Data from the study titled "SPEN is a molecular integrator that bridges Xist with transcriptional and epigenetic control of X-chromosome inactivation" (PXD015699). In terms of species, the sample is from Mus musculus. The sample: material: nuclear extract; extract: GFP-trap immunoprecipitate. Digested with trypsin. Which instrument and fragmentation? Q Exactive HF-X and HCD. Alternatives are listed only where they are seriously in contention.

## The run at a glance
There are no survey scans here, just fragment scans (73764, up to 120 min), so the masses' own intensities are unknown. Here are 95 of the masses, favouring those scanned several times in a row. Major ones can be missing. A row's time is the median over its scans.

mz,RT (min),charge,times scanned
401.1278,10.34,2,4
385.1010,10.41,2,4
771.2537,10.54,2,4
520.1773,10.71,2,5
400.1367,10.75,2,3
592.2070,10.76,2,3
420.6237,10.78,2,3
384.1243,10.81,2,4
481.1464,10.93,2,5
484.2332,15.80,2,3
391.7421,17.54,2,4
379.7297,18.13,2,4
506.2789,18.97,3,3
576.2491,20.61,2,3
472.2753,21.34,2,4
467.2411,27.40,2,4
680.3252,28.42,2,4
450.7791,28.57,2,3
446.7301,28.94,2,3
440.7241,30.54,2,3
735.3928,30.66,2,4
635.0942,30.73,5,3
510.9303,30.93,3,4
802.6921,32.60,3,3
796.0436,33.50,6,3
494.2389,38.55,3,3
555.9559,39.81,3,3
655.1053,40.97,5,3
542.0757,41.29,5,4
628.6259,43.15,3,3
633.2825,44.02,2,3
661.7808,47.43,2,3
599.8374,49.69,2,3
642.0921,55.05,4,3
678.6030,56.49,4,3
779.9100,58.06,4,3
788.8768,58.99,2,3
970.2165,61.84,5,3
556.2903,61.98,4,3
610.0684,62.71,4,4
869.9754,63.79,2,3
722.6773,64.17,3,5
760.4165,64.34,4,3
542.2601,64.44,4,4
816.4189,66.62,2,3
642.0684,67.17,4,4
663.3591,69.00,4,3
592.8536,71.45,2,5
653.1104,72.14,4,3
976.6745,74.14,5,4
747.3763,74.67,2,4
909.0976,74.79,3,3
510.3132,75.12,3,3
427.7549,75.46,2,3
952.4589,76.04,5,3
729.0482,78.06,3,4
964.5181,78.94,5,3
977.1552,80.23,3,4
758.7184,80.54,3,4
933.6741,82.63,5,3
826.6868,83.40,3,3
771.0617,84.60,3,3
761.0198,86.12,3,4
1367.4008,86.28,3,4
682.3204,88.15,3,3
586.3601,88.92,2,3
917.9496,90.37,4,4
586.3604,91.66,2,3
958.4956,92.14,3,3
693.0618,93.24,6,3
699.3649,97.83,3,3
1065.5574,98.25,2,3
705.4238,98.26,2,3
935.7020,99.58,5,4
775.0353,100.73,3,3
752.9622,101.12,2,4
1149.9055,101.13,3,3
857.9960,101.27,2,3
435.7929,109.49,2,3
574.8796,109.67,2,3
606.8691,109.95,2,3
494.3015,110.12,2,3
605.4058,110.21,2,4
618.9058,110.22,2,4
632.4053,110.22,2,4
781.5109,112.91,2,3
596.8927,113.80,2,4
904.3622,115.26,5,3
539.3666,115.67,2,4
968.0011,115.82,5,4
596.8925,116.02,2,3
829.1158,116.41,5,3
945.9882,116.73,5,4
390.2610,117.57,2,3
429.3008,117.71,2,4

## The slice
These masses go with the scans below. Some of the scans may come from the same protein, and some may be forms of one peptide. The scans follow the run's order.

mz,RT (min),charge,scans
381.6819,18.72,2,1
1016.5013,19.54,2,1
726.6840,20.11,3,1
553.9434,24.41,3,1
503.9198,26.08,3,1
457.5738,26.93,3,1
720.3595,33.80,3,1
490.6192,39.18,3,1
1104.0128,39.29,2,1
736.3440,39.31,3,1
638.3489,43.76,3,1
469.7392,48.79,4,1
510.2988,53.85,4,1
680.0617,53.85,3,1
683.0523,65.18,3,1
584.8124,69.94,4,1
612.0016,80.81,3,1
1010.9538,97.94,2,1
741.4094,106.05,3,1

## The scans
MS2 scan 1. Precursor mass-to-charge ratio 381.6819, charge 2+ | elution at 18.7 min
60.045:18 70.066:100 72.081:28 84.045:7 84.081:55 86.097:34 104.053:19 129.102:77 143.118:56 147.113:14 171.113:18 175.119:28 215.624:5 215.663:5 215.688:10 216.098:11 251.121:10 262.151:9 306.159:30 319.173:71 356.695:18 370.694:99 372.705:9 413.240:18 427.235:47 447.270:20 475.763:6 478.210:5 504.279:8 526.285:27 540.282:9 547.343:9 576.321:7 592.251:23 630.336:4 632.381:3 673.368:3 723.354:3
Fragment ions: {"175.119": "y1", "306.159": "y2", "478.210": "y4", "592.251": "y5", "171.113": "b2", "143.118": "a2", "72.081": "immonium V", "104.053": "immonium M"}
ID: AVNGDMR (prob. 95%)
Source protein: Sickle tail protein (Skt, A2AQ25)

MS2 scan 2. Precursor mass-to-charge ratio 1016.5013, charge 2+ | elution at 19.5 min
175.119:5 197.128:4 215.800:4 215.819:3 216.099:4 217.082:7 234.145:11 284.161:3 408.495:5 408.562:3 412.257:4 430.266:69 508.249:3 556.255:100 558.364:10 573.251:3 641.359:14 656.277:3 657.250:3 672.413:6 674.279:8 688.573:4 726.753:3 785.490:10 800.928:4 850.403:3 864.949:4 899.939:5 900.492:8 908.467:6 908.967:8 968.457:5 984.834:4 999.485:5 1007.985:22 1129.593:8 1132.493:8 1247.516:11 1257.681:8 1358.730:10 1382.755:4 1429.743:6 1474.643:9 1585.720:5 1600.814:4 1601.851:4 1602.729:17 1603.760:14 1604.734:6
Fragment ions: {"234.145": "y2", "430.266": "y4", "558.364": "y5", "672.413": "y6", "785.490": "y7", "1129.593": "y10", "1257.681": "y11", "1358.730": "y12", "1429.743": "y13", "1600.814": "y15", "800.928": "y15^2+", "864.949": "y16^2+", "908.467": "y17^2+", "217.082": "b2", "674.279": "b7", "1132.493": "b11", "1247.516": "b12", "1474.643": "b14", "1602.729": "b15", "850.403": "b16^2+", "899.939": "b17^2+", "412.257": "y4-H2O", "657.250": "b7-NH3", "1585.720": "b15-NH3", "1007.985": "precursor-NH3^2+", "197.128": "internal PV", "216.099": "internal SQ", "284.161": "internal PVS", "908.967": "y17^2+ M+1"}
ID: SESQGNATKNDDLNKPVSK (prob. 99%)
Source protein: Sister chromatid cohesion protein PDS5 homolog A (Pds5a, Q6A026)

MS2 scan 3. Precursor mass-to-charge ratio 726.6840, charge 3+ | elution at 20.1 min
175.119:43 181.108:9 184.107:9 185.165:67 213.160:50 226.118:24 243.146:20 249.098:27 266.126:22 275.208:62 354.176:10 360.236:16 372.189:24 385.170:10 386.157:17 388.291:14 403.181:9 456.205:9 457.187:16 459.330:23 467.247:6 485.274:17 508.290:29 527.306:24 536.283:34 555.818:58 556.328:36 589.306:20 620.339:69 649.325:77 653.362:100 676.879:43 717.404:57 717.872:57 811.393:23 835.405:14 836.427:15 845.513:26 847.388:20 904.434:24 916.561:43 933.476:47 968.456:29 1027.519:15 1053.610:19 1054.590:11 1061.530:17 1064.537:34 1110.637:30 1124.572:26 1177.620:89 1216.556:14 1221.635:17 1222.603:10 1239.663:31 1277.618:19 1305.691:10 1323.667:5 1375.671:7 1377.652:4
Fragment ions: {"360.236": "y3", "649.325": "y6", "933.476": "y9", "467.247": "y9^2+", "1061.530": "y10", "1377.652": "y13", "847.388": "y16^2+", "968.456": "y18^2+", "243.146": "b2", "372.189": "b3", "485.274": "b4", "226.118": "b2-NH3", "354.176": "b3-H2O"}
ID: NKEINSDQSTQGNISSDRGK (prob. 90%)
Source protein: Sister chromatid cohesion protein PDS5 homolog A (Pds5a, Q6A026)
Probably co-isolated: VLEGHAEKEALKK (2+, m/z 726.41): b2 213.160, y2 275.208, y3 388.291, y4 459.330, b5 536.283, y7 845.513, y9 1053.610, b10 1064.537, b11 1177.620

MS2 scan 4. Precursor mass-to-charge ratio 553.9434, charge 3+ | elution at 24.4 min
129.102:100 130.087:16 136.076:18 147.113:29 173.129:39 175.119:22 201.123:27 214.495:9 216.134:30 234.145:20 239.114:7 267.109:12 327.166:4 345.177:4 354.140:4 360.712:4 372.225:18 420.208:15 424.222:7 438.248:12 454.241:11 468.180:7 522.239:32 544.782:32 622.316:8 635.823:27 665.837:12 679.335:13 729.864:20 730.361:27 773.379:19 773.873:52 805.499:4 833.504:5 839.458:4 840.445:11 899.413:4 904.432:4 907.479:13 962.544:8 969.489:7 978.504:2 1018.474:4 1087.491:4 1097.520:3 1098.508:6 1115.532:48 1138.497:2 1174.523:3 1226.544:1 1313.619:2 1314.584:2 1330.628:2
Fragment ions: {"147.113": "y1", "234.145": "y2", "420.208": "y4", "904.432": "y8", "1018.474": "y9", "1115.532": "y10", "622.316": "y11^2+", "665.837": "y12^2+", "730.361": "y13^2+", "773.873": "y14^2+", "201.123": "b2", "129.102": "y1-H2O", "130.087": "y1-NH3", "216.134": "y2-H2O", "345.177": "y3-H2O", "1097.520": "y10-H2O", "1098.508": "y10-NH3", "1313.619": "y12-NH3", "173.129": "a2"}
ID: LSESKPNENQLGESK (prob. 99%)
Source protein: Nipped-B-like protein (Nipbl, Q6KCD5)

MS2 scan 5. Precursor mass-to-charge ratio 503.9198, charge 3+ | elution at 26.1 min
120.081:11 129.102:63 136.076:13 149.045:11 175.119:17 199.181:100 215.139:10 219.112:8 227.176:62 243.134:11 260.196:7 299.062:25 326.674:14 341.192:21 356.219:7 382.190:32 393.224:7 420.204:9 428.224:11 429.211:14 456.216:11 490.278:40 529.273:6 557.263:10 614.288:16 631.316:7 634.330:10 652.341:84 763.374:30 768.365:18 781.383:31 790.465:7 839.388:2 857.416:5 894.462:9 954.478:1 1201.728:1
Fragment ions: {"175.119": "y1", "393.224": "y3", "490.278": "y4", "768.365": "y6", "428.224": "b4", "557.263": "b5", "614.288": "b6", "857.416": "b8", "429.211": "b8^2+", "839.388": "b8-H2O", "420.204": "b8-H2O^2+", "529.273": "a5", "120.081": "immonium F", "136.076": "immonium Y"}
ID: RAAEEGKDYPFAR (prob. 99%)
Source protein: DNA methyltransferase 1-associated protein 1 (Dmap1, Q9JI44)
Probably co-isolated: LLEPVDHGK (2+, m/z 504.28): b2 227.176, y3 341.192, b3 356.219, y4 456.216, y6 652.341, y7 781.383, y8 894.462

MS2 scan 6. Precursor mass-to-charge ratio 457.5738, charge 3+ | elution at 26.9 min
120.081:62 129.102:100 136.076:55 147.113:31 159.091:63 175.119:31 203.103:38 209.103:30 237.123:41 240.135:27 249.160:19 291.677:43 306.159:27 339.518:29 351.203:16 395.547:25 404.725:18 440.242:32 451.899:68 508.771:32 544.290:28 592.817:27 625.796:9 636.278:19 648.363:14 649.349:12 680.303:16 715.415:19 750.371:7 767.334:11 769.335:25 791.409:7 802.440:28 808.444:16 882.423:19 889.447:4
Fragment ions: {"175.119": "y1", "291.677": "y5^2+", "808.444": "y7", "404.725": "y7^2+", "440.242": "y8^2+", "508.771": "y9^2+", "339.518": "y9^3+", "544.290": "y10^2+", "592.817": "y11^2+", "395.547": "y11^3+", "791.409": "y7-NH3", "451.899": "precursor-NH3^3+", "159.091": "immonium W"}
ID: WPAHAPEGPRPR (prob. 99%)
Source protein: Voltage-dependent P/Q-type calcium channel subunit alpha (Cacna1a, Q8R5M6)

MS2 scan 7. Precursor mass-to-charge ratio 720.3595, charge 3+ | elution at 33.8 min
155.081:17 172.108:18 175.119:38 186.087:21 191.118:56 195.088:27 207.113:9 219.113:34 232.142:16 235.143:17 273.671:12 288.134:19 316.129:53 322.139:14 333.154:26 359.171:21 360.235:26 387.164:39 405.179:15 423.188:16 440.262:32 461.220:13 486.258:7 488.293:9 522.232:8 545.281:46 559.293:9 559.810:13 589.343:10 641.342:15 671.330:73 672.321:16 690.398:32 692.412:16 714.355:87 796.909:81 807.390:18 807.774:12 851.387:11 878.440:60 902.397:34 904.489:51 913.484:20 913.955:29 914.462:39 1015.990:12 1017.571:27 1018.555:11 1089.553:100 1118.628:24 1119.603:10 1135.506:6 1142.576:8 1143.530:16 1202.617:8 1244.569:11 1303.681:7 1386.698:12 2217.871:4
Fragment ions: {"1089.553": "y9", "545.281": "y9^2+", "1202.617": "y10", "1303.681": "y11", "796.909": "y14^2+", "878.440": "y15^2+", "913.955": "y16^2+", "1015.990": "y18^2+", "186.087": "b2", "333.154": "b3", "288.134": "y5-H2O^2+", "316.129": "b3-NH3", "387.164": "b4-NH3", "714.355": "precursor-H2O^3+", "191.118": "internal FA-CO", "219.113": "internal FA", "322.139": "internal AYS", "423.188": "internal AYST", "914.462": "y16^2+ M+1"}
ID: QGFAYSTTTIPKDRETSEK (prob. 90%)
Source protein: a variant or close relative of Sickle tail protein (Skt, A2AQ25)

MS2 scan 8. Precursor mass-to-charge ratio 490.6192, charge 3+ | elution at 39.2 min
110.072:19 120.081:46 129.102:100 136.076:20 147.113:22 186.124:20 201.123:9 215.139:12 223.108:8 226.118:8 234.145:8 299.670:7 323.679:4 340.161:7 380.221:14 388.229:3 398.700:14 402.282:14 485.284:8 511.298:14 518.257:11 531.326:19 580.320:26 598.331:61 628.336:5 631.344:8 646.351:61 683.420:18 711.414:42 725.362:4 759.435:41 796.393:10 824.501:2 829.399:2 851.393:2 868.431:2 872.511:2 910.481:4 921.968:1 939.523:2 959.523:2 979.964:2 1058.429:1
Fragment ions: {"147.113": "y1", "402.282": "y3", "531.326": "y4", "646.351": "y5", "323.679": "y5^2+", "759.435": "y6", "380.221": "y6^2+", "511.298": "b5", "598.331": "b6", "299.670": "b6^2+", "711.414": "b7", "824.501": "b8", "939.523": "b9", "129.102": "y1-H2O", "628.336": "y5-H2O", "580.320": "b6-H2O", "683.420": "a7", "201.123": "internal SI"}
ID: SRPVASILDEVRK (prob. 99%)
Source protein: Mitochondrial tRNA methylthiotransferase CDK5RAP1 (Cdk5rap1, Q8BTW8)

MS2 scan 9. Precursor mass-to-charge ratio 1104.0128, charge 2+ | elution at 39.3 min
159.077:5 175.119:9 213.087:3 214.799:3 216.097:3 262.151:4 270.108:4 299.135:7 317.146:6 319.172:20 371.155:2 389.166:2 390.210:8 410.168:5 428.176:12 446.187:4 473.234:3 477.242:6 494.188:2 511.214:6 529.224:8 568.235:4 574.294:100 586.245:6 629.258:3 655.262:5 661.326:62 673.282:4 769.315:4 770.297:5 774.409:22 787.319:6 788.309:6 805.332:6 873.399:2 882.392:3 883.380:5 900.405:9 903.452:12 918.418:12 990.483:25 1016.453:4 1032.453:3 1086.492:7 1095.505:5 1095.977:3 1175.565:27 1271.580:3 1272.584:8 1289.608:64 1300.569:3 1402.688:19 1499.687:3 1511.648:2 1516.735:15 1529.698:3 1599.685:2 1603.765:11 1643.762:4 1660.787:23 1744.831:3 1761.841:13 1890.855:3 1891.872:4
Fragment ions: {"175.119": "y1", "262.151": "y2", "319.172": "y3", "390.210": "y4", "477.242": "y5", "574.294": "y6", "661.326": "y7", "774.409": "y8", "903.452": "y9", "990.483": "y10", "1175.565": "y12", "1289.608": "y13", "1402.688": "y14", "1516.735": "y15", "1603.765": "y16", "1660.787": "y17", "1761.841": "y18", "159.077": "b2", "216.097": "b3", "317.146": "b4", "446.187": "b5", "805.332": "b9", "918.418": "b10", "1032.453": "b11", "1272.584": "y13-NH3", "1643.762": "y17-NH3", "299.135": "b4-H2O", "428.176": "b5-H2O", "529.224": "b6-H2O", "586.245": "b7-H2O", "673.282": "b8-H2O", "787.319": "b9-H2O", "788.309": "b9-NH3", "900.405": "b10-H2O", "1095.505": "precursor-NH3^2+", "389.166": "internal GTET"}
ID: SAGTETGSNINANSELSPSAGSR (prob. 99%)
Source protein: Sister chromatid cohesion protein PDS5 homolog A (Pds5a, Q6A026)

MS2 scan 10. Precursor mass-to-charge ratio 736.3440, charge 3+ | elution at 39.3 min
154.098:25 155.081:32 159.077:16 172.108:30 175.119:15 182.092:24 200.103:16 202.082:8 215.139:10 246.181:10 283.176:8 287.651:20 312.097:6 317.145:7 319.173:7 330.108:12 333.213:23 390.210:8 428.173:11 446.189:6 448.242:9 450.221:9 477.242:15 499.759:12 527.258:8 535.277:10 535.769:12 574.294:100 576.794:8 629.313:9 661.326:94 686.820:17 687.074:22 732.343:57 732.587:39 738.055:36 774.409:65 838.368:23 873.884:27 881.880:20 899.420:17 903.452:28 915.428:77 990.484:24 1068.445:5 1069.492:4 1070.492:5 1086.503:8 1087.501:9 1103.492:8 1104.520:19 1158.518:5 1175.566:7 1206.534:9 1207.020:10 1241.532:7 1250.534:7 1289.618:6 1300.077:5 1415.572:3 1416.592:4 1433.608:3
The same neutral mass as scan 9, in a different charge state and at about the same time. The peaks in common include that scan's y5, y6, y7, y8, y9, y10, y12 and y13.
Fragment ions: {"175.119": "y1", "319.173": "y3", "390.210": "y4", "477.242": "y5", "574.294": "y6", "287.651": "y6^2+", "661.326": "y7", "774.409": "y8", "903.452": "y9", "990.484": "y10", "1104.520": "y11", "1175.566": "y12", "1289.618": "y13", "159.077": "b2", "317.145": "b4", "446.189": "b5", "1103.492": "b12", "1433.608": "b15", "1087.501": "y11-NH3", "428.173": "b5-H2O", "1416.592": "b15-NH3", "202.082": "internal SN"}
ID: SAGTETGSNINANSELSPSAGSR (prob. 99%)
Source protein: Sister chromatid cohesion protein PDS5 homolog A (Pds5a, Q6A026)

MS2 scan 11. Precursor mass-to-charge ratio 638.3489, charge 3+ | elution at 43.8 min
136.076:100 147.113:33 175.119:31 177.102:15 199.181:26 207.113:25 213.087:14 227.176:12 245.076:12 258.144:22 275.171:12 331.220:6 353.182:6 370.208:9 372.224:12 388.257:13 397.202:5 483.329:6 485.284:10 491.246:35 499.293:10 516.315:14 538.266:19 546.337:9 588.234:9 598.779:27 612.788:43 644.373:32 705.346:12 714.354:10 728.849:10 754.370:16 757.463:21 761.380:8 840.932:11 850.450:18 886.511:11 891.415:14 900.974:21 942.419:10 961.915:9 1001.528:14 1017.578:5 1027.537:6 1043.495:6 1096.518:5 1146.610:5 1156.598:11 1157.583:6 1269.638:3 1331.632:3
Fragment ions: {"147.113": "y1", "275.171": "y2", "388.257": "y3", "516.315": "y4", "644.373": "y5", "757.463": "y6", "1001.528": "y8", "1331.632": "y12", "227.176": "b2", "483.329": "b4", "1027.537": "b10", "1156.598": "b11", "258.144": "y2-NH3", "499.293": "y4-NH3", "199.181": "a2", "370.208": "internal IQQ"}
ID: ILKQVSGGEDEIQQLQK (prob. 99%)
Source protein: Nipped-B-like protein (Nipbl, Q6KCD5)

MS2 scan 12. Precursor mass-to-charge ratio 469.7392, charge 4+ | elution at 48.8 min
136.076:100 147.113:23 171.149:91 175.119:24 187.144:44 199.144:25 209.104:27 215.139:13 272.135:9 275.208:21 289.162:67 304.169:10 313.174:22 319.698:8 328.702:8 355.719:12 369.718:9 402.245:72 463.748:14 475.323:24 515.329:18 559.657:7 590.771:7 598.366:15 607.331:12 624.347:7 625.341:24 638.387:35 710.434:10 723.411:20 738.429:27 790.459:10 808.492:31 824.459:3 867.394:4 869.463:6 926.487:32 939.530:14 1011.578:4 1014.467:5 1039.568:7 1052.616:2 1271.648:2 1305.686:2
Fragment ions: {"175.119": "y1", "289.162": "y3", "402.245": "y4", "515.329": "y5", "209.104": "b2", "867.394": "b8", "1014.467": "b9", "272.135": "y3-NH3", "590.771": "b11-H2O^2+", "136.076": "immonium Y"}
ID: AHTDNKAEFPSYLLGGR (prob. 90%)
Source protein: Nipped-B-like protein (Nipbl, Q6KCD5)
Probably co-isolated: VVPGNRVTIMGIYSIKK (4+, m/z 469.53): y1 147.113, b2 199.144, y2 275.208, y4 475.323, y5 638.387, y7 808.492, y8 939.530, y9 1052.616

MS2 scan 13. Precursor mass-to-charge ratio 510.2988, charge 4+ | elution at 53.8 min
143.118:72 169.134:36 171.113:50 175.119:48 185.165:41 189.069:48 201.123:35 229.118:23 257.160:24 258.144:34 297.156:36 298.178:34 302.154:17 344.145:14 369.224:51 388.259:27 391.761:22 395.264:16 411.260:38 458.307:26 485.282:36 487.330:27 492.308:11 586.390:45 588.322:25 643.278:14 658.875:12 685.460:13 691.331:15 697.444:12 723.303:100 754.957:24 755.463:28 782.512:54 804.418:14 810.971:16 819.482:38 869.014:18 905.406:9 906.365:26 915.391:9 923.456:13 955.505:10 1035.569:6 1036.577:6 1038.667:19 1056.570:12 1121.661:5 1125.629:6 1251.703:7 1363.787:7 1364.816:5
Fragment ions: {"388.259": "y3", "487.330": "y4", "586.390": "y5", "685.460": "y6", "782.512": "y7", "391.761": "y7^2+", "1038.667": "y10", "697.444": "y13^2+", "754.957": "y14^2+", "819.482": "y15^2+", "869.014": "y16^2+", "189.069": "b2", "302.154": "b3", "257.160": "y2-H2O", "258.144": "y2-NH3", "810.971": "y15-NH3^2+", "344.145": "internal VED", "395.264": "internal PVVV", "755.463": "y14^2+ M+1"}
ID: MGLVEDLNKGAKPVVVLQK (prob. 99%)
Source protein: Nipped-B-like protein (Nipbl, Q6KCD5)

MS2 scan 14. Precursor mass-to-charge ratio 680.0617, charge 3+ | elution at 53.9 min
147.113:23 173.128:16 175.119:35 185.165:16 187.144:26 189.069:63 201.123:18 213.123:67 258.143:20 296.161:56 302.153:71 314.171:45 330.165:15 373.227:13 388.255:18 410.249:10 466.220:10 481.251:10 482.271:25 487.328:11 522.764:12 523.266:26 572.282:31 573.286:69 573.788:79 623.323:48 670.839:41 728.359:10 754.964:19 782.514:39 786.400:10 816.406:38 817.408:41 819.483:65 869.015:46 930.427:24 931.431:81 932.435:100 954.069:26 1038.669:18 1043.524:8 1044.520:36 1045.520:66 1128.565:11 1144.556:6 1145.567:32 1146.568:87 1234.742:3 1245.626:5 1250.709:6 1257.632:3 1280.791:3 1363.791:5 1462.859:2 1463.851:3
Same neutral mass as scan 13, at another charge and at about the same time. Shared peaks include that scan's b3, y3, y4, y7, y10, y14^2+, y15^2+ and y16^2+.
Fragment ions: {"147.113": "y1", "388.255": "y3", "487.328": "y4", "782.514": "y7", "1038.669": "y10", "754.964": "y14^2+", "819.483": "y15^2+", "869.015": "y16^2+", "954.069": "y18^2+", "189.069": "b2", "302.153": "b3", "1128.565": "b11", "258.143": "y2-NH3"}
ID: MGLVEDLNKGAKPVVVLQK (prob. 99%)
Source protein: Nipped-B-like protein (Nipbl, Q6KCD5)

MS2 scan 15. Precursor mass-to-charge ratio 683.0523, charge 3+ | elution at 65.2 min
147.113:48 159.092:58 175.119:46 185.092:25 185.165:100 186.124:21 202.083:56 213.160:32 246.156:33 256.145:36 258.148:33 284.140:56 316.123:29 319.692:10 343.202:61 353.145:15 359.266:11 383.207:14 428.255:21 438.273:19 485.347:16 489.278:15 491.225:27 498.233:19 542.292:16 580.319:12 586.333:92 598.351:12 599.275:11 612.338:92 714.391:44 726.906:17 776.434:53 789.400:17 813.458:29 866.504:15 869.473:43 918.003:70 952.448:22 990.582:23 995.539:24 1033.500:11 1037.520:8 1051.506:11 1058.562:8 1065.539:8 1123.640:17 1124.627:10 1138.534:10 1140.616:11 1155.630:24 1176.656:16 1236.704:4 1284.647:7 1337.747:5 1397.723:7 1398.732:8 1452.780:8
Fragment ions: {"147.113": "y1", "438.273": "y3", "866.504": "y7", "995.539": "y8", "1123.640": "y9", "1236.704": "y10", "1337.747": "y11", "1452.780": "y12", "726.906": "y12^2+", "776.434": "y13^2+", "869.473": "y14^2+", "918.003": "y15^2+", "612.338": "y15^3+", "213.160": "b2", "489.278": "y8-H2O^2+", "185.165": "a2", "383.207": "internal VPW", "498.233": "internal PWVD", "159.092": "immonium W"}
ID: LVPWVDTIKESDIIYKK (prob. 99%)
Source protein: Nipped-B-like protein (Nipbl, Q6KCD5)

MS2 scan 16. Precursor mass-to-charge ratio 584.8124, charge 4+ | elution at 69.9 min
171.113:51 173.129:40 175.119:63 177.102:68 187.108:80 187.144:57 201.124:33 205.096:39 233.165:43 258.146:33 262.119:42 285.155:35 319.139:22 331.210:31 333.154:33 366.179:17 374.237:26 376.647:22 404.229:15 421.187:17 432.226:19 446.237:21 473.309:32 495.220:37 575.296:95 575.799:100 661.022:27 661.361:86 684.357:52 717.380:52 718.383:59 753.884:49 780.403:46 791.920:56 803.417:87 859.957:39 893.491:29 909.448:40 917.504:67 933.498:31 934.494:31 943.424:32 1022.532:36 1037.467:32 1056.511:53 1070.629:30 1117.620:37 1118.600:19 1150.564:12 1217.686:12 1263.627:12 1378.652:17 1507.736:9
Fragment ions: {"1037.467": "y9", "1263.627": "y11", "1378.652": "y12", "753.884": "y13^2+", "803.417": "y14^2+", "859.957": "y15^2+", "933.498": "y16^2+", "684.357": "y18^3+", "717.380": "y19^3+", "187.108": "b2", "258.146": "y2-H2O", "1022.532": "b19-NH3^2+", "285.155": "internal VAN", "333.154": "internal ANF", "432.226": "internal VANF", "446.237": "internal ANFI"}
ID: SVVANFIVKDLLMNDRSTGEK (prob. 99%)
Source protein: Sister chromatid cohesion protein PDS5 homolog A (Pds5a, Q6A026)

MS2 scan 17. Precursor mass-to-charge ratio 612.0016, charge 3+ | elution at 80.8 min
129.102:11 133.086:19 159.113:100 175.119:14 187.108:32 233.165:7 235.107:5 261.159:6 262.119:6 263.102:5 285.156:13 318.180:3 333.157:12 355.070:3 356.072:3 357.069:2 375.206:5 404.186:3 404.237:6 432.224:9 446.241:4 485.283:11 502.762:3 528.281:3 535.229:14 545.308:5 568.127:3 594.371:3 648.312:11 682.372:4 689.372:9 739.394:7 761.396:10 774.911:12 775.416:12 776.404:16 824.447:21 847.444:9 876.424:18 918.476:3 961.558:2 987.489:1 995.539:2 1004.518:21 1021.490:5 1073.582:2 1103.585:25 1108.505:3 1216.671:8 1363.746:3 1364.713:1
Compared with scan 16, this peptide measures about 502.24 Da lighter. Recurring here: that scan's b2. Shifted by that mass, divided by the ion's charge: scan 16's y9 to 535.229 (y4 here), y11 to 761.396 (y6 here), y12 to 876.424 (y7 here), y13^2+ to 502.762 (y8^2+ here), y16^2+ to 682.372 (y11^2+ here).
Fragment ions: {"175.119": "y1", "404.186": "y3", "535.229": "y4", "648.312": "y5", "761.396": "y6", "876.424": "y7", "1004.518": "y8", "502.762": "y8^2+", "1103.585": "y9", "1216.671": "y10", "1363.746": "y11", "682.372": "y11^2+", "739.394": "y12^2+", "774.911": "y13^2+", "824.447": "y14^2+", "187.108": "b2", "987.489": "y8-NH3", "159.113": "a2", "233.165": "internal FI-CO", "261.159": "internal FI", "262.119": "internal NF", "285.156": "internal VAN", "333.157": "internal ANF", "432.224": "internal VANF", "446.241": "internal ANFI", "775.416": "y13^2+ M+1"}
ID: SVVANFIVKDLLMNDR (prob. 99%)
Source protein: Sister chromatid cohesion protein PDS5 homolog A (Pds5a, Q6A026)

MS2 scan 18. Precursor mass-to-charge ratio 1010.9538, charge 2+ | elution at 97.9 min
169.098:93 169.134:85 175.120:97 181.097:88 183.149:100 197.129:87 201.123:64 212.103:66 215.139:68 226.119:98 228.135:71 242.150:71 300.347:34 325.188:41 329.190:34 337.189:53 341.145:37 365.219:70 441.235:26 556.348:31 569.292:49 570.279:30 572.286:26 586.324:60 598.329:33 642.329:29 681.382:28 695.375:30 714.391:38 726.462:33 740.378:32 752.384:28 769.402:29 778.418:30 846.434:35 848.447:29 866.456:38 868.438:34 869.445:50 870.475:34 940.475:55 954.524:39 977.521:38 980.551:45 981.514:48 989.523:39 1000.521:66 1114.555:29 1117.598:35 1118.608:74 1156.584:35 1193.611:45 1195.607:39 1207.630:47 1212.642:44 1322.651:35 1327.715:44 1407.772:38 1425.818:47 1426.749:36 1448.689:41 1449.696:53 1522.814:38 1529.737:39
Fragment ions: no assignments
ID: no confident match

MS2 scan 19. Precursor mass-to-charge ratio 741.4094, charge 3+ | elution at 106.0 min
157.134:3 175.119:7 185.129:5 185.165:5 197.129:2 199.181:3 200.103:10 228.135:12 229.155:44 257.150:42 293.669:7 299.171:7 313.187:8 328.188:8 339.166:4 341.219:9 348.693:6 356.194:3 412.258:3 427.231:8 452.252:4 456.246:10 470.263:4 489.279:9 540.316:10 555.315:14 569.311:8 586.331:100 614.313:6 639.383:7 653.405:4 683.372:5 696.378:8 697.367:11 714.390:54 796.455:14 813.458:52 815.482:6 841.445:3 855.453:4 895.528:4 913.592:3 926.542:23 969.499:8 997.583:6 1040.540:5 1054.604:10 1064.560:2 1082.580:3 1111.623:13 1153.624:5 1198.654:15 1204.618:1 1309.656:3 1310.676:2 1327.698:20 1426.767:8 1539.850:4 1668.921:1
Fragment ions: no assignments
ID: unidentified

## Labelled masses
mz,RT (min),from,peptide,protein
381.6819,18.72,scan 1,AVNGDMR,Skt
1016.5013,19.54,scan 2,SESQGNATKNDDLNKPVSK,Pds5a
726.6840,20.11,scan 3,NKEINSDQSTQGNISSDRGK,Pds5a
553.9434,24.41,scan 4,LSESKPNENQLGESK,Nipbl
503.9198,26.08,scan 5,RAAEEGKDYPFAR,Dmap1
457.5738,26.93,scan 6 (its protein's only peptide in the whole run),WPAHAPEGPRPR,Cacna1a (rests on one peptide)
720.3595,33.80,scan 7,QGFAYSTTTIPKDRETSEK,a variant or close relative of Skt
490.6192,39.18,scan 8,SRPVASILDEVRK,Cdk5rap1
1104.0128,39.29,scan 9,SAGTETGSNINANSELSPSAGSR,Pds5a
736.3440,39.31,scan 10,SAGTETGSNINANSELSPSAGSR,Pds5a
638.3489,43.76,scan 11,ILKQVSGGEDEIQQLQK,Nipbl
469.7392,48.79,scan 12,AHTDNKAEFPSYLLGGR,Nipbl
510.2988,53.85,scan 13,MGLVEDLNKGAKPVVVLQK,Nipbl
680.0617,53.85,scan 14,MGLVEDLNKGAKPVVVLQK,Nipbl
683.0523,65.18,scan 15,LVPWVDTIKESDIIYKK,Nipbl
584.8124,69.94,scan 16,SVVANFIVKDLLMNDRSTGEK,Pds5a
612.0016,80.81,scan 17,SVVANFIVKDLLMNDR,Pds5a
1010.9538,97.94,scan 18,not assigned,-
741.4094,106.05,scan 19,not assigned,-

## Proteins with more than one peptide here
- Scans 1 and 7: 2 peptides of Sickle tail protein (Skt, A2AQ25) or of its close relatives.
- Scans 2, 3, 9, 10, 16 and 17: 5 peptides of Sister chromatid cohesion protein PDS5 homolog A (Pds5a, Q6A026). These scans cover residues 796-816, 1158-1180, 1217-1236 and 1274-1292 of its 1332 residues.
- Scans 4, 11, 12, 13, 14 and 15: 5 peptides of Nipped-B-like protein (Nipbl, Q6KCD5). These scans cover residues 620-634, 927-943, 983-1001, 1631-1647 and 2753-2769 of its 2798 residues.